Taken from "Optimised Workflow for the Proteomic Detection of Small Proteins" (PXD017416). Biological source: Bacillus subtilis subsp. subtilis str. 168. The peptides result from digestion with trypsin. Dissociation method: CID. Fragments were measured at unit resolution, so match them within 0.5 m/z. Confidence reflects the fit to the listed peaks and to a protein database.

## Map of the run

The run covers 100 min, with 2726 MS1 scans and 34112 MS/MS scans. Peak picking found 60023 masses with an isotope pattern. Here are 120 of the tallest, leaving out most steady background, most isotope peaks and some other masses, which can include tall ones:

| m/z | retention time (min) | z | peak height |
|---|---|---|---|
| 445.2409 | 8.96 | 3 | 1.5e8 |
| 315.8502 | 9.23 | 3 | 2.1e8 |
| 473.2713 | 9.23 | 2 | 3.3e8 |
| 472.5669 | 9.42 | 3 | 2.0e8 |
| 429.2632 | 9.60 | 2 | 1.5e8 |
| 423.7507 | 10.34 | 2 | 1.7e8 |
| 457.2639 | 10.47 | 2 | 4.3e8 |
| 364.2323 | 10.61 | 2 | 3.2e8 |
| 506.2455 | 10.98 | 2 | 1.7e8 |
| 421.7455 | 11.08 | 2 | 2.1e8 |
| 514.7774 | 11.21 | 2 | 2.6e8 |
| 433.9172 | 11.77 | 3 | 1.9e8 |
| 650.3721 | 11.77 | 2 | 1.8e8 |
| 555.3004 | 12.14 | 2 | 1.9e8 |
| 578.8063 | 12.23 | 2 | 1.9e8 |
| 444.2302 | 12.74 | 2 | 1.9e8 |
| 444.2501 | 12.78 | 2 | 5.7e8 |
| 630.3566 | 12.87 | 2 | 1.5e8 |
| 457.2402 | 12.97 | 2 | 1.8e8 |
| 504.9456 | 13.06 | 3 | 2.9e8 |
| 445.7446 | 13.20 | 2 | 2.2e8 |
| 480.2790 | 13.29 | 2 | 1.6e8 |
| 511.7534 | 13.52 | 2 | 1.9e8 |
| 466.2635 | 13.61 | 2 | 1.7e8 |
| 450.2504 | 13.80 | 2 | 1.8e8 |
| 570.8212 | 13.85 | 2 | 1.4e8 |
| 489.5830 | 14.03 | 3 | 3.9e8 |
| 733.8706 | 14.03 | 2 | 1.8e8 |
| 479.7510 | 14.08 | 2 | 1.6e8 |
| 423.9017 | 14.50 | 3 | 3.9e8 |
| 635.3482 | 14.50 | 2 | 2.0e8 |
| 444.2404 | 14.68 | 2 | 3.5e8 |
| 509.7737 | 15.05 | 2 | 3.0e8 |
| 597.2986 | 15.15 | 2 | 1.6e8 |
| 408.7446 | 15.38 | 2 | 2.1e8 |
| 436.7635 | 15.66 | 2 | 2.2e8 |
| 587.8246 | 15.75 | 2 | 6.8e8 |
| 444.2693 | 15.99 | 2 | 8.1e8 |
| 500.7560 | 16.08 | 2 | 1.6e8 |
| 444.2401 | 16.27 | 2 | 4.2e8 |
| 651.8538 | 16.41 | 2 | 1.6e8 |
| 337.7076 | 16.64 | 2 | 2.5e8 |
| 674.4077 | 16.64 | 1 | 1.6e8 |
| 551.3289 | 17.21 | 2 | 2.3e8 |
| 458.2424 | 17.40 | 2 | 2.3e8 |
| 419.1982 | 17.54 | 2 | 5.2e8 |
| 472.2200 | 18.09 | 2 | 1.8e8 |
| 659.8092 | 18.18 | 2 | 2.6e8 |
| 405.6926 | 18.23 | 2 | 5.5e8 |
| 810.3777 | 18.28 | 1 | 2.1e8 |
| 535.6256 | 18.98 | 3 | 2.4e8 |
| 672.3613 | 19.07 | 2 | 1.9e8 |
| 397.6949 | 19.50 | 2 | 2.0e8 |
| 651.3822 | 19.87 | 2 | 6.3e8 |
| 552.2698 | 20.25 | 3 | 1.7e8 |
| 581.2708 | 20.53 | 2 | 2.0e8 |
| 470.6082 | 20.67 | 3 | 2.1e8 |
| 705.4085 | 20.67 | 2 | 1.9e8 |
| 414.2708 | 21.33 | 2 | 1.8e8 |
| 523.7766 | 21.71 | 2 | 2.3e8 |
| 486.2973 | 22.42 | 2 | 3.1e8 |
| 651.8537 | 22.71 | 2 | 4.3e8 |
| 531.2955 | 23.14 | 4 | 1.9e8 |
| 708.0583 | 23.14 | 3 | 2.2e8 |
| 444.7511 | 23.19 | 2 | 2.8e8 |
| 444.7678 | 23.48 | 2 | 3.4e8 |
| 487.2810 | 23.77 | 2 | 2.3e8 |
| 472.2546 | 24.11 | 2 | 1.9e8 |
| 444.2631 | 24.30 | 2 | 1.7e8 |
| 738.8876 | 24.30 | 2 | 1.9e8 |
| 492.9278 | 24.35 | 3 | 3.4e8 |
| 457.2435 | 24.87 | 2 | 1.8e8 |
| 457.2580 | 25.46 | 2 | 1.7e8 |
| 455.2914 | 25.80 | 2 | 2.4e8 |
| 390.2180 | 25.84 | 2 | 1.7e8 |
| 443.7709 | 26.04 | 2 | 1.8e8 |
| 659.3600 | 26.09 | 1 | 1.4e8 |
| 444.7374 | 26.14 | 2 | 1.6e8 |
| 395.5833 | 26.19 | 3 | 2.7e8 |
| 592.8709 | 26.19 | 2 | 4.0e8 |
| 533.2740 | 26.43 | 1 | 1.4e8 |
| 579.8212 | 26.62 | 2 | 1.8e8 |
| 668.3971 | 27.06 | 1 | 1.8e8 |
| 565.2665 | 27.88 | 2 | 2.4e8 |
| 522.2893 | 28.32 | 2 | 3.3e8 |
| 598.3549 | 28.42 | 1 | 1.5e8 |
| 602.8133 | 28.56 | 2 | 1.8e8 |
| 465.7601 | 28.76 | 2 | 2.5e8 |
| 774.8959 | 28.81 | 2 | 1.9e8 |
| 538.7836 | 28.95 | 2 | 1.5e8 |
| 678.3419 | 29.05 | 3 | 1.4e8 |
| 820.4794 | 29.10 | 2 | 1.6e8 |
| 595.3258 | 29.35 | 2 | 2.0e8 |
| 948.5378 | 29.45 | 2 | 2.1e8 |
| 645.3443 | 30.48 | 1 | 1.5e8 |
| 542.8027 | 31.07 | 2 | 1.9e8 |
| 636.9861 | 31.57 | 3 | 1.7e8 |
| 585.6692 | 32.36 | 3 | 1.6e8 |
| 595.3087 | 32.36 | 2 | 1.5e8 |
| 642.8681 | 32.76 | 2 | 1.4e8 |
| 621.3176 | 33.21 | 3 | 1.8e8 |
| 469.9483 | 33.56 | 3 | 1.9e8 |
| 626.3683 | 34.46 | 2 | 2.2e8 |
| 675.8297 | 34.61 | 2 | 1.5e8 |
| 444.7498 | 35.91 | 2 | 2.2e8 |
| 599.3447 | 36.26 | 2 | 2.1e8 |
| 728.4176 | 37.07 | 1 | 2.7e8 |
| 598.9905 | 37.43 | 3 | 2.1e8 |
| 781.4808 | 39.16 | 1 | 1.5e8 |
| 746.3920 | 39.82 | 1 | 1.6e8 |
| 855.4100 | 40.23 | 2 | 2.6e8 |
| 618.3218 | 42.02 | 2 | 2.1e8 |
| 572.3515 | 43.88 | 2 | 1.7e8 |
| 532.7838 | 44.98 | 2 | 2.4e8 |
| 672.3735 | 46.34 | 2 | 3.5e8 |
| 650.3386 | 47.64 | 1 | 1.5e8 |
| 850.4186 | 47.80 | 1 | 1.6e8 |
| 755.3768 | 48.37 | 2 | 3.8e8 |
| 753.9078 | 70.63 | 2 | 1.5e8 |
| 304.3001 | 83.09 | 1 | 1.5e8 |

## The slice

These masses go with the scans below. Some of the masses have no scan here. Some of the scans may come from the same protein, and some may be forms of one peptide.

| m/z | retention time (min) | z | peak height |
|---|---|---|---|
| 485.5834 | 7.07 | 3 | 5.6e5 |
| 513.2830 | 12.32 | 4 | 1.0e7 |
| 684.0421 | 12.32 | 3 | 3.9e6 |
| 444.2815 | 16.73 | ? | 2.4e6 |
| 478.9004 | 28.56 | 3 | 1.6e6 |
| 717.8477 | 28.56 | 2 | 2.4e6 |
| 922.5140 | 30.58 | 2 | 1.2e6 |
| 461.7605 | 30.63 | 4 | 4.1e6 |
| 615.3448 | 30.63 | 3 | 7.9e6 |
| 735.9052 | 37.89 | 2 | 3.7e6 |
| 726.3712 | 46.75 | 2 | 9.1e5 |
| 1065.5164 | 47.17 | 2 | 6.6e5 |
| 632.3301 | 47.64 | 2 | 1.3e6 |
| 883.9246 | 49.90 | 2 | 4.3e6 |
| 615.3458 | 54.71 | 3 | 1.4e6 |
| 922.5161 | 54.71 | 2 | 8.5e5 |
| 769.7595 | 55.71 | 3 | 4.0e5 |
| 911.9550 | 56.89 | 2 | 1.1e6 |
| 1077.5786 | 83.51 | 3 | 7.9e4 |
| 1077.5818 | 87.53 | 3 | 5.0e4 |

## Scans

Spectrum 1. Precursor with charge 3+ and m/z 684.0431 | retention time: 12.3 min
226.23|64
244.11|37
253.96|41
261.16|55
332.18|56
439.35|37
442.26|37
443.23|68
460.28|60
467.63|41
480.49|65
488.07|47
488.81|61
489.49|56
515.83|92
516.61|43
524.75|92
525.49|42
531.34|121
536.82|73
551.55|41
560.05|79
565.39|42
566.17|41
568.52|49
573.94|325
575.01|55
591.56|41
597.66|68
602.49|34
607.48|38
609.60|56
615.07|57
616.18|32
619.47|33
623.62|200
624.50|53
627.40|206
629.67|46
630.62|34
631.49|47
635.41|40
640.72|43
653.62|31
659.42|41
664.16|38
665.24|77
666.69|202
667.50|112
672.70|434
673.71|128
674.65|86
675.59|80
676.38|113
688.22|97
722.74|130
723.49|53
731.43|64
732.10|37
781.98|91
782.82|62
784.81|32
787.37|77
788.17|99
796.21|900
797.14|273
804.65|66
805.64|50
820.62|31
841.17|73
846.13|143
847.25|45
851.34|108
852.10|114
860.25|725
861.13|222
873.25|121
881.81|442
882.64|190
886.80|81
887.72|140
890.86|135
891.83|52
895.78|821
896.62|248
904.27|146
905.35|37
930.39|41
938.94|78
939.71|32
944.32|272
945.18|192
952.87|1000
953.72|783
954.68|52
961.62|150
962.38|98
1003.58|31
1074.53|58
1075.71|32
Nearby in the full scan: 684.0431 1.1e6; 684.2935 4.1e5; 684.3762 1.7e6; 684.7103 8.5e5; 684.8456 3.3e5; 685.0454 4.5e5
Peptide matches:
1. NRVILSHRAVVESEQANK, probability 0.99
Protein: Small ribosomal subunit protein bS1 homolog (ypfD, P38494)
Peaks accounted for: y2 (261.16) | y3 (332.18) | y4 (460.28) | b9^2 (524.75) | b14^3 (531.34) | b10^2 or b15^3 (573.94) | b11^2 (623.62) | y6 (676.38) | b12^2 (688.22) | b14^2 (796.21) | b7 (820.62) | b15^2 (860.25) | y16^2 (890.86) | b16^2 (895.78) | y8 (904.27) | y8 isotope (905.35) | b17^2 (952.87) | y9 (1003.58) | y10 (1074.53) | y10 isotope (1075.71)

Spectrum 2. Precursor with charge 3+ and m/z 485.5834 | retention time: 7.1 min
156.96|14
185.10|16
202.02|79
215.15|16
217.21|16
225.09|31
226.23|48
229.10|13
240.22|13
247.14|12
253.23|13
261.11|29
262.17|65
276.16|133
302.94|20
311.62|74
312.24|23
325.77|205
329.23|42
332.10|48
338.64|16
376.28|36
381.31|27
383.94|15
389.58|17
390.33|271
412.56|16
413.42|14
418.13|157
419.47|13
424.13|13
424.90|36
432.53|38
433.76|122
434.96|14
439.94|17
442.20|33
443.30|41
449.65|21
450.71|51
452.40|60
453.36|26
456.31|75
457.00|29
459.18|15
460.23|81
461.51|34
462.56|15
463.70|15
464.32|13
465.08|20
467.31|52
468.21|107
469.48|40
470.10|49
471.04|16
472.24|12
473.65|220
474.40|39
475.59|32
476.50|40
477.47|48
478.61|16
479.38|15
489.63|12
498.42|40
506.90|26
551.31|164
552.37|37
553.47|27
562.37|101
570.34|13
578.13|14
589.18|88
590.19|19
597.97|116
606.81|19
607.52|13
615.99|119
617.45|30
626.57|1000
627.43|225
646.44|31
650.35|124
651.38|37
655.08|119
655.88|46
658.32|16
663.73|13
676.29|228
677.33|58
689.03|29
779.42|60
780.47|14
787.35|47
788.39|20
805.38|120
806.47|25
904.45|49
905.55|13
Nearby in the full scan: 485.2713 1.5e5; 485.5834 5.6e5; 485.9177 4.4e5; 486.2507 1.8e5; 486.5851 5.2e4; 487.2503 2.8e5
Compared with scan 1, this peptide measures about 595.38 Da lighter. Recurring here: that scan's y2, y3, y4, y6 and y8. Moved by the same mass, divided by the ion's charge: scan 1's b7 to 225.09 (b2 here), b11^2 to 325.77 (b6^2 here), b12^2 to 390.33 (b7^2 here), b14^2 to 498.42 (b9^2 here), b15^2 to 562.37 (b10^2 here).
Peptide matches:
1. SHRAVVESEQANK, probability 0.99
Protein: Small ribosomal subunit protein bS1 homolog (ypfD, P38494)
Peaks accounted for: b2 (225.09) | y2 (261.11) | b5^2 (276.16) | b6^2 (325.77) | y3 (332.10) | b7^2 (390.33) | b8^2 (433.76) | y4-H2O (442.20) | y4 (460.23) | b9^2 (498.42) | b5 (551.31) | b5 isotope (552.37) | b10^2 (562.37) | b11^2 (597.97) | y11^2 (615.99) | b6 (650.35) | b6 isotope (651.38) | b12^2 (655.08) | y6 (676.29) | y6 isotope (677.33) | b7 (779.42) | b7 isotope (780.47) | y7 (805.38) | y7 isotope (806.47) | y8 (904.45) | y8 isotope (905.55)

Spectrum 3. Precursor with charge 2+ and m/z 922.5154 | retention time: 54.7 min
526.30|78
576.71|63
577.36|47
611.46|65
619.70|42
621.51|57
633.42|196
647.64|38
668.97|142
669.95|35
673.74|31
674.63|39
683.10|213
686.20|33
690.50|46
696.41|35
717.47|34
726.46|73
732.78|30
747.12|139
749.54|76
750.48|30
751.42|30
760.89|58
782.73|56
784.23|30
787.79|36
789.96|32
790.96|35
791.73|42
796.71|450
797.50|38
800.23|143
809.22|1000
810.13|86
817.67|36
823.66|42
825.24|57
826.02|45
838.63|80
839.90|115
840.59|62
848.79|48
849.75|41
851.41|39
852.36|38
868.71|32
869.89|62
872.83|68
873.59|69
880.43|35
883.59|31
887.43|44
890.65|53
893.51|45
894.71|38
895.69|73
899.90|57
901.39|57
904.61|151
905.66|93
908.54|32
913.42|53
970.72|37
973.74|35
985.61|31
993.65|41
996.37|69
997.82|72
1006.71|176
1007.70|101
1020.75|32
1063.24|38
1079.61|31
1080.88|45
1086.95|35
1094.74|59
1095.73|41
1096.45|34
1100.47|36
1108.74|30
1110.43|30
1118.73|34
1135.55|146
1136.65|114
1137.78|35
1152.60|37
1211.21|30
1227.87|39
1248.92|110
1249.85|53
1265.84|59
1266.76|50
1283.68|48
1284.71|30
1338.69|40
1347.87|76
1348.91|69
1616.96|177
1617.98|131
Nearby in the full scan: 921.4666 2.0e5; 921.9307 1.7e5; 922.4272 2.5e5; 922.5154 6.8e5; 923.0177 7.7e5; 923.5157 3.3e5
Peptide matches:
1. VKPGDVLEGTVQRLVSF, probability 0.99
Protein: Small ribosomal subunit protein bS1 homolog (ypfD, P38494)
Peaks accounted for: y5 (621.51) | b14^2 (747.12) | y6 (749.54) | y6 isotope (750.48) | b15^2 (796.71) | y15-H2O^2 (800.23) | y15^2 (809.22) | b8 (838.63) | b9 (895.69) | y9 (1006.71) | y9 isotope (1007.70) | b11 (1095.73) | y10-NH3 (1118.73) | y10 (1135.55) | y10 isotope (1136.65) | y11 (1248.92) | y11 isotope (1249.85) | y12 (1347.87) | y12 isotope (1348.91) | y15 (1616.96) | y15 isotope (1617.98)

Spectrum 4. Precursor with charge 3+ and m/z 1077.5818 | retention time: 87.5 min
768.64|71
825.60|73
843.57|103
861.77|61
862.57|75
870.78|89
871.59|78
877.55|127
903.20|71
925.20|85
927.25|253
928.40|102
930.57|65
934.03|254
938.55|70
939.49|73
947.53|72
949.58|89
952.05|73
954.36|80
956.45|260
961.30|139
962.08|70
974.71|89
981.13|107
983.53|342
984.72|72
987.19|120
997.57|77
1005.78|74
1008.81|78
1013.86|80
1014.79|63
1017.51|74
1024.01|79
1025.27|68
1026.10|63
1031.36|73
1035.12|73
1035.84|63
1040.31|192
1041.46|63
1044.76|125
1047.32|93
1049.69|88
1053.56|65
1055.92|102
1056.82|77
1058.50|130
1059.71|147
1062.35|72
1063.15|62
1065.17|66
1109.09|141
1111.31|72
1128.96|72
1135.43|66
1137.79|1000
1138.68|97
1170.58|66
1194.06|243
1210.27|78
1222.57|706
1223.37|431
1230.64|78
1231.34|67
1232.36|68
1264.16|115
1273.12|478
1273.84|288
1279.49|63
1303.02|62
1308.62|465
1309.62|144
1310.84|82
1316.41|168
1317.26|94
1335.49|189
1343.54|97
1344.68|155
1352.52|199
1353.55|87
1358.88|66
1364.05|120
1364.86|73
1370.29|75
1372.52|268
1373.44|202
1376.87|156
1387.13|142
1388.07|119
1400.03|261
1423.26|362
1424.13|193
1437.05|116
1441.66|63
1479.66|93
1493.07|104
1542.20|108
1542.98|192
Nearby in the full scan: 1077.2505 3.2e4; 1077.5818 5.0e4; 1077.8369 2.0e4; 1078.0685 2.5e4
Peptide matches:
1. TAVITGAATGIGQATAEVFAN[Deamidated]EGARVIIGDINK as its M+1 isotope, probability 0.45
2. TAVITGAATGIGQATAEVFANEGARVIIGDIN[Deamidated]K as its M+1 isotope, probability 0.15
3. TAVITGAATGIGQ[Deamidated]ATAEVFANEGARVIIGDINK as its M+1 isotope, probability 0.15
Protein: Uncharacterized oxidoreductase YxbG (yxbG, P46331), if the peptide is right
Peaks accounted for under the best match: b10 (843.57) | b11-H2O (938.55) | b11 (956.45) | y21^2 (1109.09) | y22^2 (1137.79) | y23^2 (1194.06) | y24^2 (1222.57) | y25^2 (1273.12) | y26^2 (1308.62) | y27^2 (1344.68) | y29^2 (1423.26) | y30^2 (1479.66) | b32^2 (1542.20)

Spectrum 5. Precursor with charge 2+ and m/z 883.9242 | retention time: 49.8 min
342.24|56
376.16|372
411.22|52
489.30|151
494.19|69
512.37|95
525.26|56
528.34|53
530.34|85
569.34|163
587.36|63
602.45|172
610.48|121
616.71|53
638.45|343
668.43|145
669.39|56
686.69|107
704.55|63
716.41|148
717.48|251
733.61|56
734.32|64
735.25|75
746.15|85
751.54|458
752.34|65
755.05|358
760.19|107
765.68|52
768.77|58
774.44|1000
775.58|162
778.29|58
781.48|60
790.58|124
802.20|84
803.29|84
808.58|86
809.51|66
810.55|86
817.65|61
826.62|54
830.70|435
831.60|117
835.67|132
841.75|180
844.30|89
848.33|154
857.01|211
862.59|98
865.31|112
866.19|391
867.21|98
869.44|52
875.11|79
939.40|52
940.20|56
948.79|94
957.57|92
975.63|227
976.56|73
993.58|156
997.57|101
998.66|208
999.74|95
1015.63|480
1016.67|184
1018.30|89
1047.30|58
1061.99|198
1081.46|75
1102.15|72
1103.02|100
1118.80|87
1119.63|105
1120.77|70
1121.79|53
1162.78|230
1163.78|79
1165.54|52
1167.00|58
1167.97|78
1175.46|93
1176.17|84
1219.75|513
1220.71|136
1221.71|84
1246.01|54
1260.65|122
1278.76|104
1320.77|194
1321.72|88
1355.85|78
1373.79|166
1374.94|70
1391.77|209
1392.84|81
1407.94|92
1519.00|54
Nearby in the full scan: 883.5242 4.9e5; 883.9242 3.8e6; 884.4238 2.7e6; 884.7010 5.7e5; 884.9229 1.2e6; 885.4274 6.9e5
Peptide matches:
1. EETSTGFQLGDLIGD[Carbamidomethyl]K, probability 0.70
Protein: Small ribosomal subunit protein bS1 homolog (ypfD, P38494), if the peptide is right
Peaks accounted for: b3-H2O (342.24) | y3 (376.16) | y4 (489.30) | b5-H2O (530.34) | b6-H2O (587.36) | y5 (602.45) | y11^2 (610.48) | y13^2 (704.55) | y6 (717.48) | b7-H2O (734.32) | y14^2 (755.05) | y7 (774.44) | y7 isotope (775.58) | prec-H2O^2 (875.11) | b9-H2O (975.63) | b9 (993.58) | y9 (1015.63) | y9 isotope (1016.67) | y10 (1162.78) | y10 isotope (1163.78) | b11 (1165.54) | y11 (1219.75) | y11 isotope (1220.71) | b12-H2O (1260.65) | b12 (1278.76) | y12 (1320.77) | y12 isotope (1321.72) | b13-H2O (1373.79) | b13-H2O isotope (1374.94) | b13 (1391.77) | b13 isotope (1392.84) | y13 (1407.94)

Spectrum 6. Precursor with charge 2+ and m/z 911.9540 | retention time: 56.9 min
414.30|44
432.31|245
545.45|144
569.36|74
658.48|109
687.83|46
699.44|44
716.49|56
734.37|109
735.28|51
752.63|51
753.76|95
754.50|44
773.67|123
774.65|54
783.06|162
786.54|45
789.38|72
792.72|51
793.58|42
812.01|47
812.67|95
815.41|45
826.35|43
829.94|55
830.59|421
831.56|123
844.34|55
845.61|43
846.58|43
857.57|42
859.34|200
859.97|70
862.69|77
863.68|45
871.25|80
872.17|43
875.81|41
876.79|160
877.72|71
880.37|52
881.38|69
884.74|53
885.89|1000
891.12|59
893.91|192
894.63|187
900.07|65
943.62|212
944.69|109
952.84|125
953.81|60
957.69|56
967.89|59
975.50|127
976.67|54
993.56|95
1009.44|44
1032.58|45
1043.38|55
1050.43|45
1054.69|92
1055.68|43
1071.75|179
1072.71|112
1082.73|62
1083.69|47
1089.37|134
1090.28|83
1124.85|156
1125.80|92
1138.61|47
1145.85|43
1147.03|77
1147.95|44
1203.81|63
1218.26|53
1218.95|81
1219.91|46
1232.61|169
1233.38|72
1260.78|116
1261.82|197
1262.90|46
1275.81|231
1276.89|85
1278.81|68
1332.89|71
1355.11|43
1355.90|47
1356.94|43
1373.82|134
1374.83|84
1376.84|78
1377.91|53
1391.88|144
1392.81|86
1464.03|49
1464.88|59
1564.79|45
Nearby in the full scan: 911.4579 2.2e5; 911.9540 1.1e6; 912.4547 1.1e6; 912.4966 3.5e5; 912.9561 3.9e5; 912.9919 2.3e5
Peptide matches:
1. EETSTGFQLGDLIGDKL, probability 0.99
Protein: Small ribosomal subunit protein bS1 homolog (ypfD, P38494)
Peaks accounted for: y4-H2O (414.30) | y4 (432.31) | y5 (545.45) | y6 (658.48) | b7-H2O (734.37) | b7-H2O isotope (735.28) | y7 (773.67) | y7 isotope (774.65) | y15^2 (783.06) | y8 (830.59) | y8 isotope (831.56) | y9 (943.62) | y9 isotope (944.69) | b9-H2O (975.50) | b9 (993.56) | b10-H2O (1032.58) | y10-NH3 (1054.69) | y10-NH3 isotope (1055.68) | y10 (1071.75) | y10 isotope (1072.71) | b12-H2O (1260.78) | y12 (1275.81) | y12 isotope (1276.89) | b12 (1278.81) | b13-H2O (1373.82) | b13-H2O isotope (1374.83) | y13 (1376.84) | y13 isotope (1377.91) | b13 (1391.88) | b13 isotope (1392.81) | y14 (1464.03)

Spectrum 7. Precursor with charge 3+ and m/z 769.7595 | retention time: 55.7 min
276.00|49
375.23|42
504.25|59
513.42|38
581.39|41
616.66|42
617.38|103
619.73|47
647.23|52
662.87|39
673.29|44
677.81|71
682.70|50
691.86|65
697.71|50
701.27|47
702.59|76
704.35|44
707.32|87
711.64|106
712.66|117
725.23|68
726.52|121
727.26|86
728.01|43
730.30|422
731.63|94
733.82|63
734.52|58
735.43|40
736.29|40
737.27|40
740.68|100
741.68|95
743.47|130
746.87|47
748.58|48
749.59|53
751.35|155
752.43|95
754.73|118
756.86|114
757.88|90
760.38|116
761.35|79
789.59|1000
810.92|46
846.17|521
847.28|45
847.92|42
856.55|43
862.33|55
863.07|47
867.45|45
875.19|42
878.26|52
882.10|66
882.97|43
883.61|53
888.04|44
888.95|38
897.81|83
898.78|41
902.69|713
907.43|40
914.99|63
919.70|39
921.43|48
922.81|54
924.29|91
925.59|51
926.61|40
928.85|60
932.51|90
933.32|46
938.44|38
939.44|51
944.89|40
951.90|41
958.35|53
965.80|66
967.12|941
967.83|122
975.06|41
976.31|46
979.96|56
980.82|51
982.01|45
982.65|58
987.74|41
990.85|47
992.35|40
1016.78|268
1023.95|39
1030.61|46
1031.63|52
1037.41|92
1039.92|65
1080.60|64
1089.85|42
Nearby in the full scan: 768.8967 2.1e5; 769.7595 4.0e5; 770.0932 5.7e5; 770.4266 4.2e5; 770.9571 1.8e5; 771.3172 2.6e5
Peptide matches:
1. GAFVEILPGVEGLVHISQISNK, probability 0.99
Protein: Small ribosomal subunit protein bS1 homolog (ypfD, P38494)
Peaks accounted for: b4 (375.23) | b5 (504.25) | b6 (617.38) | y13^2 (712.66) | y20^3 (727.26) | b7 (730.30) | b15^2 (760.38) | y7 or y15^2 (789.59) | y16^2 (846.17) | y17^2 (902.69) | b18^2 (924.29) | y18^2 (967.12) | y19^2 (1016.78)

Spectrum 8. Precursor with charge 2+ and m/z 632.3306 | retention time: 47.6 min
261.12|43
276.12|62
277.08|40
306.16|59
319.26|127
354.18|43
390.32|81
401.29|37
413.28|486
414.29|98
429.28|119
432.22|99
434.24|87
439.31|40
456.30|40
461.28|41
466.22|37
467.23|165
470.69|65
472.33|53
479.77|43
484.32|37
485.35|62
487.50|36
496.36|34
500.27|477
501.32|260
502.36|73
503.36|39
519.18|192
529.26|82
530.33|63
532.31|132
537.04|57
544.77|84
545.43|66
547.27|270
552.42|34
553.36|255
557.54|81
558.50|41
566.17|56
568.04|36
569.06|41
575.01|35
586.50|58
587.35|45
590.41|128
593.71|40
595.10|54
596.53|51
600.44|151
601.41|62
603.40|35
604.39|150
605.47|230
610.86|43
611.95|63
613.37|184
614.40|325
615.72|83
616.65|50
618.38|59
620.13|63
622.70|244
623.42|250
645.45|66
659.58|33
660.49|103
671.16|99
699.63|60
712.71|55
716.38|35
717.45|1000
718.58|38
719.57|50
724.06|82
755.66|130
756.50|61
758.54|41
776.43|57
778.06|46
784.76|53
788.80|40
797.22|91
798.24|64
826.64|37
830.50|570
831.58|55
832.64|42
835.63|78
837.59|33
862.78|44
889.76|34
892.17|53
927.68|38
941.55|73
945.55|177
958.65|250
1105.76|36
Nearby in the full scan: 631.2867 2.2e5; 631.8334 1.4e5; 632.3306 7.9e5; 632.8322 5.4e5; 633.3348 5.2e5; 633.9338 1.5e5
Peptide matches:
1. TGFQLGDLIGDK, probability 0.99
Protein: Small ribosomal subunit protein bS1 homolog (ypfD, P38494)
Peaks accounted for: b3 (306.16) | y3 (319.26) | y4 (432.22) | b4 (434.24) | b5-H2O (529.26) | y5 (545.43) | b5 (547.27) | y10^2 (553.36) | b6 (604.39) | prec-H2O^2 (623.42) | y6 (660.49) | y7 (717.45) | y7 isotope (718.58) | y8 (830.50) | y8 isotope (831.58) | y9-NH3 (941.55) | b9 (945.55) | y9 (958.65)

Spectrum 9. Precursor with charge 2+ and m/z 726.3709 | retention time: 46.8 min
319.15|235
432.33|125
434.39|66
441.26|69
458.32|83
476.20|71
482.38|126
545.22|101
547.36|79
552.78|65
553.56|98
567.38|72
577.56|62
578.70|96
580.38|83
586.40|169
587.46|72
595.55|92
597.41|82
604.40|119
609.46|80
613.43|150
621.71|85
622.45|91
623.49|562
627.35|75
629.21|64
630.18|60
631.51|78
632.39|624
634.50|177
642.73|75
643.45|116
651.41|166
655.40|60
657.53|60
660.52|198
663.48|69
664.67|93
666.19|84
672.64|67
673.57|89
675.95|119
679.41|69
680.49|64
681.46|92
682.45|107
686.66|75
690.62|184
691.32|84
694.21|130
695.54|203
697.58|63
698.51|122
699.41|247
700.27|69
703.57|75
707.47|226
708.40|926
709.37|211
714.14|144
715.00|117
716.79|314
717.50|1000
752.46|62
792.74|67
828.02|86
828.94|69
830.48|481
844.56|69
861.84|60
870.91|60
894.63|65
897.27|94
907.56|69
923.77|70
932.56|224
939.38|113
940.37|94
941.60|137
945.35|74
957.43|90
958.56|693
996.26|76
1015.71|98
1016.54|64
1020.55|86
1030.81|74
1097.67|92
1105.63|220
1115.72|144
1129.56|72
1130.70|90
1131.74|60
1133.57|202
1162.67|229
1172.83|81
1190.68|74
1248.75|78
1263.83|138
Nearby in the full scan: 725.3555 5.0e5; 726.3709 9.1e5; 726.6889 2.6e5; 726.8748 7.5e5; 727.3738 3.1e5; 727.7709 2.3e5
Compared with scan 8, the neutral mass is about 188.08 Da heavier. The peaks in common include that scan's y3, y4, y5, y6, y8, y9 and y10^2. Shifted by that mass: that scan's b4 to 622.45 (b6 here), b9 to 1133.57 (b11 here).
Peptide matches:
1. TSTGFQLGDLIGDK, probability 0.99
Protein: Small ribosomal subunit protein bS1 homolog (ypfD, P38494)
Peaks accounted for: y3 (319.15) | y4 (432.33) | b5-H2O (476.20) | y5 (545.22) | y10^2 (553.56) | b6-H2O (604.40) | b6 (622.45) | y12-H2O^2 (623.49) | y12^2 (632.39) | y6 (660.52) | y13^2 (675.95) | y7-H2O (699.41) | y7-H2O isotope (700.27) | y8 (830.48) | b9 (907.56) | y9 (958.56) | b10 (1020.55) | y10 (1105.63) | b11 (1133.57) | y11 (1162.67) | b12 (1190.68) | y12 (1263.83)

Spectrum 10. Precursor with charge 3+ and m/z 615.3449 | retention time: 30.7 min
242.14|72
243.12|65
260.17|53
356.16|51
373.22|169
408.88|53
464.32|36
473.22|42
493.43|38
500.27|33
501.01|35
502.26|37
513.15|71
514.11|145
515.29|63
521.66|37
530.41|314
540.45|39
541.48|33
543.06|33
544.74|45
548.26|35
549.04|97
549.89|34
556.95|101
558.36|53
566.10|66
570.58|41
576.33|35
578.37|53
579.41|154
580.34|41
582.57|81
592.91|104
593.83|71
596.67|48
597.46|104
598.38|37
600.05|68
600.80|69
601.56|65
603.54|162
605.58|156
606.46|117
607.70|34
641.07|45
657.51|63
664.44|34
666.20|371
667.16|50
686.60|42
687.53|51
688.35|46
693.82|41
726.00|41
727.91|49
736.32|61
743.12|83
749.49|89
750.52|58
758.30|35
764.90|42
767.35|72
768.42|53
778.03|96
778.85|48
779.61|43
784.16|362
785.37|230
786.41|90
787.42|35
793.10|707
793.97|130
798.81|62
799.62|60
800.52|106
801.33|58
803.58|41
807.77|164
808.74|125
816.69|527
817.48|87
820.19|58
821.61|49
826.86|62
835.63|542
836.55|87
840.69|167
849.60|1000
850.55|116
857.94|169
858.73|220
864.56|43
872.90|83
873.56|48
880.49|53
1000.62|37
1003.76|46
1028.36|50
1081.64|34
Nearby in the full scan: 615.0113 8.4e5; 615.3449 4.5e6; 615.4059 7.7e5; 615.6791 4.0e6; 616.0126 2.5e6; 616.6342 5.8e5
Peptide matches:
1. VLSVDRDNERISLSIK, probability 0.98
Protein: Small ribosomal subunit protein bS1 homolog (ypfD, P38494)
Peaks accounted for: y2 (260.17) | b5 (514.11) | b5 isotope (515.29) | y9^2 (530.41) | y15^3 (582.57) | b10^2 (592.91) | y11^2 (666.20) | b13^2 (749.49) | b14-H2O^2 (784.16) | b14^2 (793.10) | y14^2 or y7 (816.69) | b15-H2O^2 (840.69) | b15^2 (849.60) | y15^2 (872.90) | b9 (1028.36)

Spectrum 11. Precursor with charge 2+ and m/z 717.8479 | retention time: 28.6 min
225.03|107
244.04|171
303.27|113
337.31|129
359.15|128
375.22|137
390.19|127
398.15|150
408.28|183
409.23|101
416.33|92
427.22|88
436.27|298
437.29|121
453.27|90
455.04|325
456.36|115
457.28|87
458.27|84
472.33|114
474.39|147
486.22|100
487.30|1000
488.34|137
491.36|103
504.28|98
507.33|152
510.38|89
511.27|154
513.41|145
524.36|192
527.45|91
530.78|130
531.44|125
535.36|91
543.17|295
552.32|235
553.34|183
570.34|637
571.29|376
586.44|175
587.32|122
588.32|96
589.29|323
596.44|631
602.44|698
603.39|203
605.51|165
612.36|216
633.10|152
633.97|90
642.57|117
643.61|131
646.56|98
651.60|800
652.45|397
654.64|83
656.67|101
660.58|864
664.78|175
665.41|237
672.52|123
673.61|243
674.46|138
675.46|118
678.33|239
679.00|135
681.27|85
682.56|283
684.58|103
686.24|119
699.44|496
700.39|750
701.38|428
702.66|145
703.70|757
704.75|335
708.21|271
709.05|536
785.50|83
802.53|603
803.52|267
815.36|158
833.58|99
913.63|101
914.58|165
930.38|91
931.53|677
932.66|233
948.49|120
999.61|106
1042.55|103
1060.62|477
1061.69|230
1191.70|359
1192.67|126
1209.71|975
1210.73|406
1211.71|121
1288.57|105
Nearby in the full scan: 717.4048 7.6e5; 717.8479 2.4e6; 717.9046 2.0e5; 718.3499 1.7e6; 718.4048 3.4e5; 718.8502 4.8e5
Peptide matches:
1. DQMEETVDAIRK, probability 0.99
Protein: Uncharacterized oxidoreductase YxbG (yxbG, P46331)
Peaks accounted for: b2 (244.04) | y2 (303.27) | b3 (375.22) | y3 (416.33) | b4-H2O (486.22) | y4 (487.30) | y4 isotope (488.34) | b4 (504.28) | y10^2 (596.44) | y5 (602.44) | y5 isotope (603.39) | y11^2 (660.58) | prec-H2O^2 (709.05) | y7-NH3 (785.50) | y7 (802.53) | y7 isotope (803.52) | b7-H2O (815.36) | y8-NH3 (914.58) | b8-H2O (930.38) | y8 (931.53) | y8 isotope (932.66) | b8 (948.49) | y9-H2O (1042.55) | y9 (1060.62) | y9 isotope (1061.69) | y10 (1191.70) | y10 isotope (1192.67) | b11 (1288.57)

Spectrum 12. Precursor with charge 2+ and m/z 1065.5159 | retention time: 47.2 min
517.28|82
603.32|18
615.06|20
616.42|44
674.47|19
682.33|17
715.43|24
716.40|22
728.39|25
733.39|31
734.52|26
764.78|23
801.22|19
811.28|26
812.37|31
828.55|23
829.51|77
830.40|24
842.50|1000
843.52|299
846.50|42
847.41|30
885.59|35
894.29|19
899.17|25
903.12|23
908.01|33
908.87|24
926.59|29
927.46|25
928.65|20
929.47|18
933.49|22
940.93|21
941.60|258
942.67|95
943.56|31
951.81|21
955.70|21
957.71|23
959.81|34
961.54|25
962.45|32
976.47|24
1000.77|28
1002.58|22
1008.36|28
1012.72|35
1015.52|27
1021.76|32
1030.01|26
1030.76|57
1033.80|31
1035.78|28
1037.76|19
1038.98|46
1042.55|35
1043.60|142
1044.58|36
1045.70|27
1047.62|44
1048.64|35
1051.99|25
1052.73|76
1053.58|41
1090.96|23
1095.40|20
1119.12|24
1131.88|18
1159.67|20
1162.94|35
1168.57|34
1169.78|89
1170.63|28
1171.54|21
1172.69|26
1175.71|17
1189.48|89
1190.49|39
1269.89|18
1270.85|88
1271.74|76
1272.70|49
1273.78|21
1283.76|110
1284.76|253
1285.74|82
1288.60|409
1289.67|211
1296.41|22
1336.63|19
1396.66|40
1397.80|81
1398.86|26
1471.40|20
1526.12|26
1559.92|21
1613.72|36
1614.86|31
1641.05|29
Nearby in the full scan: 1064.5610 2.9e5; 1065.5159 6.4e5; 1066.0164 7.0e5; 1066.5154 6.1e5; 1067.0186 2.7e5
Peptide matches:
1. TEEMNQIDVQ[Deamidated]VPEVGDVVK, probability 0.95
Protein: Small ribosomal subunit protein bS1 homolog (ypfD, P38494)
Peaks accounted for: y5 (517.28) | y6 (616.42) | y7-NH3 (728.39) | b6 (733.39) | y8 (842.50) | y8 isotope (843.52) | b7 (846.50) | a8 (933.49) | y9 (941.60) | y9 isotope (942.67) | b8 (961.54) | b9-H2O (1042.55) | b9-NH3 (1043.60) | b9-NH3 isotope (1044.58) | y11 (1169.78) | y11 isotope (1170.63) | b10 (1189.48) | b10 isotope (1190.49) | y12 (1284.76) | y12 isotope (1285.74) | b11 (1288.60) | b11 isotope (1289.67) | y13 (1397.80) | y13 isotope (1398.86) | b14 (1613.72) | b14 isotope (1614.86)

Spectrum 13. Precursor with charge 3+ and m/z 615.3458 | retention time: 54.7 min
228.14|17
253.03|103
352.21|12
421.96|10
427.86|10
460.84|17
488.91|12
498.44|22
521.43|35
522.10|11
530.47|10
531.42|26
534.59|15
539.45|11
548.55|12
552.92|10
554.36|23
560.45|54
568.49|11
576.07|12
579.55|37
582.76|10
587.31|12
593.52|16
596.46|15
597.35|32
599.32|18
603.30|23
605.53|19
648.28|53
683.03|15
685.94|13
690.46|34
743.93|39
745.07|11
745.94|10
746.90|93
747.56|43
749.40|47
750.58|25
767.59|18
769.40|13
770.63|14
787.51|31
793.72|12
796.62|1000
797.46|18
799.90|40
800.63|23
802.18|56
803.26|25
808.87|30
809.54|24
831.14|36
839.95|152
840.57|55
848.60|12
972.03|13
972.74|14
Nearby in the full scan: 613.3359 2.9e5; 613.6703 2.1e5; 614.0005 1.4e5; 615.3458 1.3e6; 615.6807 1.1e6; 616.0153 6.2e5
Same neutral mass as scan 3, in a different charge state and at about the same time. Recurring here: scan 3's b14^2, b15^2, y6 and y15^2.
Peptide matches:
1. VKPGDVLEGTVQRLVSF, probability 0.99
Protein: Small ribosomal subunit protein bS1 homolog (ypfD, P38494)
Peaks accounted for: y2 (253.03) | b13^2 (690.46) | b14^2 (746.90) | y6 (749.40) | y6 isotope (750.58) | b15-H2O^2 (787.51) | b15^2 (796.62) | y15^2 (808.87) | b16^2 (839.95)

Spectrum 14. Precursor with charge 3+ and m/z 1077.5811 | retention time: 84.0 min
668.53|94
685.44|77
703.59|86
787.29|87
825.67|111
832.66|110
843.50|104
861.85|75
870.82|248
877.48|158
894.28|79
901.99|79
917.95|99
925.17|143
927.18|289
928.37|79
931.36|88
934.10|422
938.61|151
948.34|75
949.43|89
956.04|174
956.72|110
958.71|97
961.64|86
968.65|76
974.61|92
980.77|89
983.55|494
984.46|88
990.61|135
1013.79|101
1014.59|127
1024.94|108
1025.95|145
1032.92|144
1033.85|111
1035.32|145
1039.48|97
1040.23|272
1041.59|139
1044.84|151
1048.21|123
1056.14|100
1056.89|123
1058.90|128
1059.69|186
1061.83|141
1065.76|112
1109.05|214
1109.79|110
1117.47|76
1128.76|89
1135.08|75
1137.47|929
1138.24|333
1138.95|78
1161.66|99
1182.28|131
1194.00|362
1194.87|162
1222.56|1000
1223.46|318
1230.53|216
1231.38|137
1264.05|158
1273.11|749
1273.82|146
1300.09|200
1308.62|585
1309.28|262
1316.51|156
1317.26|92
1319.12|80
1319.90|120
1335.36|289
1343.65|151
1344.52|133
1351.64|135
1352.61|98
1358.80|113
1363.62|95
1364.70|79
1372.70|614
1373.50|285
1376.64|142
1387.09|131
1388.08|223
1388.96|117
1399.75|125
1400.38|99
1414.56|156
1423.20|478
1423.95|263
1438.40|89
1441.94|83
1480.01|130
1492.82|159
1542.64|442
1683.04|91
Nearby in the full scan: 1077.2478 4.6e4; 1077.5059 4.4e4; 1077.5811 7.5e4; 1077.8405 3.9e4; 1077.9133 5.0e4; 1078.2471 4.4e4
Peptide matches:
1. TAVITGAATGIGQATAEVFANEGARVIIGDIN[Deamidated]K as its M+1 isotope, probability 0.50
2. TAVITGAATGIGQATAEVFAN[Deamidated]EGARVIIGDINK as its M+1 isotope, probability 0.35
Protein: Uncharacterized oxidoreductase YxbG (yxbG, P46331)
Peaks accounted for under the best match: b8 (685.44) | b10 (843.50) | b11-H2O (938.61) | y21^2 (1109.05) | y22^2 (1137.47) | y23^2 (1194.00) | y24^2 (1222.56) | y25^2 (1273.11) | y26^2 (1308.62) | y28^2 (1372.70) | y13 (1399.75) | y29^2 (1423.20) | y30^2 (1480.01) | b32^2 (1542.64)

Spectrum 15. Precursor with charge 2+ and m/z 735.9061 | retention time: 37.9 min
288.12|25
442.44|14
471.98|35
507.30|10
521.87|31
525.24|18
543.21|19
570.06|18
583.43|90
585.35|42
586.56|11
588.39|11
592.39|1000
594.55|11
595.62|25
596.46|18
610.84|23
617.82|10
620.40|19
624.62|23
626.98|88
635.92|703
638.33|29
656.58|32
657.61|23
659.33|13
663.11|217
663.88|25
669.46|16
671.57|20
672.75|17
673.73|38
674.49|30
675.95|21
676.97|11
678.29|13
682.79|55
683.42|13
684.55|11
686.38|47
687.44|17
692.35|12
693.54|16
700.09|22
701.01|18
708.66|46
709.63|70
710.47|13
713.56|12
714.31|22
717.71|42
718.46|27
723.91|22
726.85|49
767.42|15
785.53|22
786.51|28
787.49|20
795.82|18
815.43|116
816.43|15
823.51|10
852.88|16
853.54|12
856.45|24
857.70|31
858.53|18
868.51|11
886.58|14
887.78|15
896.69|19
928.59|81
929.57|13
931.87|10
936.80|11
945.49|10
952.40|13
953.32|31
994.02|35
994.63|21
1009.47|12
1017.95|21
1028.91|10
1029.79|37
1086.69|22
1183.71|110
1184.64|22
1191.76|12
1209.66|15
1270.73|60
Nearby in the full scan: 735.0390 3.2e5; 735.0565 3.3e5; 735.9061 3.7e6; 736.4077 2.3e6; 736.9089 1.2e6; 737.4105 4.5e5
Peptide matches:
1. SISPGTIETPLIDK, probability 0.99
Protein: Uncharacterized oxidoreductase YxbG (yxbG, P46331)
Peaks accounted for: b3 (288.12) | y11-H2O^2 (583.43) | y5 (585.35) | y11^2 (592.39) | y12-H2O^2 (626.98) | y12^2 (635.92) | b7-H2O (638.33) | b7 (656.58) | y6 (686.38) | y6 isotope (687.44) | b8 (785.53) | y7 (815.43) | y7 isotope (816.43) | y8 (928.59) | y8 isotope (929.57) | y9 (1029.79) | y10 (1086.69) | y11 (1183.71) | y11 isotope (1184.64) | y12 (1270.73)

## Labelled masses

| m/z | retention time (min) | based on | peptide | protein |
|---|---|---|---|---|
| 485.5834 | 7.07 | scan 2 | SHRAVVESEQANK | ypfD |
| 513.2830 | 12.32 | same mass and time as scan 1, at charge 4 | NRVILSHRAVVESEQANK | ypfD |
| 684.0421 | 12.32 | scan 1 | NRVILSHRAVVESEQANK | ypfD |
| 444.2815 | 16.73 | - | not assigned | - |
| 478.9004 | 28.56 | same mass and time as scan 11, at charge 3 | DQMEETVDAIRK | yxbG |
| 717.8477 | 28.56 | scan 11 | DQMEETVDAIRK | yxbG |
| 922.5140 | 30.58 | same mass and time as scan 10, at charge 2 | VLSVDRDNERISLSIK | ypfD |
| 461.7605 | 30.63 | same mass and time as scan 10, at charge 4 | VLSVDRDNERISLSIK | ypfD |
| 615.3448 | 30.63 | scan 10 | VLSVDRDNERISLSIK | ypfD |
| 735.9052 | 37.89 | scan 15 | SISPGTIETPLIDK | yxbG |
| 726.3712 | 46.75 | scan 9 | TSTGFQLGDLIGDK | ypfD |
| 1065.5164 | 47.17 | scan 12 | TEEMNQIDVQ[Deamidated]VPEVGDVVK | ypfD |
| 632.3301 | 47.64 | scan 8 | TGFQLGDLIGDK | ypfD |
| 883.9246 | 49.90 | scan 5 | EETSTGFQLGDLIGD[Carbamidomethyl]K (uncertain) | ypfD, if the peptide is right |
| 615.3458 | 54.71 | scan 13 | VKPGDVLEGTVQRLVSF | ypfD |
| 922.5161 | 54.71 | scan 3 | VKPGDVLEGTVQRLVSF | ypfD |
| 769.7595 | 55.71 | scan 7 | GAFVEILPGVEGLVHISQISNK | ypfD |
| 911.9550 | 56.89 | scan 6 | EETSTGFQLGDLIGDKL | ypfD |
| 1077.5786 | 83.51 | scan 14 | TAVITGAATGIGQATAEVFANEGARVIIGDIN[Deamidated]K as its M+1 isotope (uncertain) | yxbG |
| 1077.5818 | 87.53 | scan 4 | TAVITGAATGIGQATAEVFAN[Deamidated]EGARVIIGDINK as its M+1 isotope (only a guess) | yxbG, if the peptide is right |

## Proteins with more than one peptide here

- Scans 1, 2, 3, 6, 7, 8, 9, 10, 12 and 13: 9 peptides of Small ribosomal subunit protein bS1 homolog (ypfD, P38494). These scans cover residues 2-20, 160-177, 241-256, 270-308 and 362-378 of its 382 residues. Scan 5 may belong here too.
- Scans 11, 14 and 15: 3 peptides of Uncharacterized oxidoreductase YxbG (yxbG, P46331). These scans cover residues 8-52 and 182-195 of its 273 residues. Scan 4 may belong here too.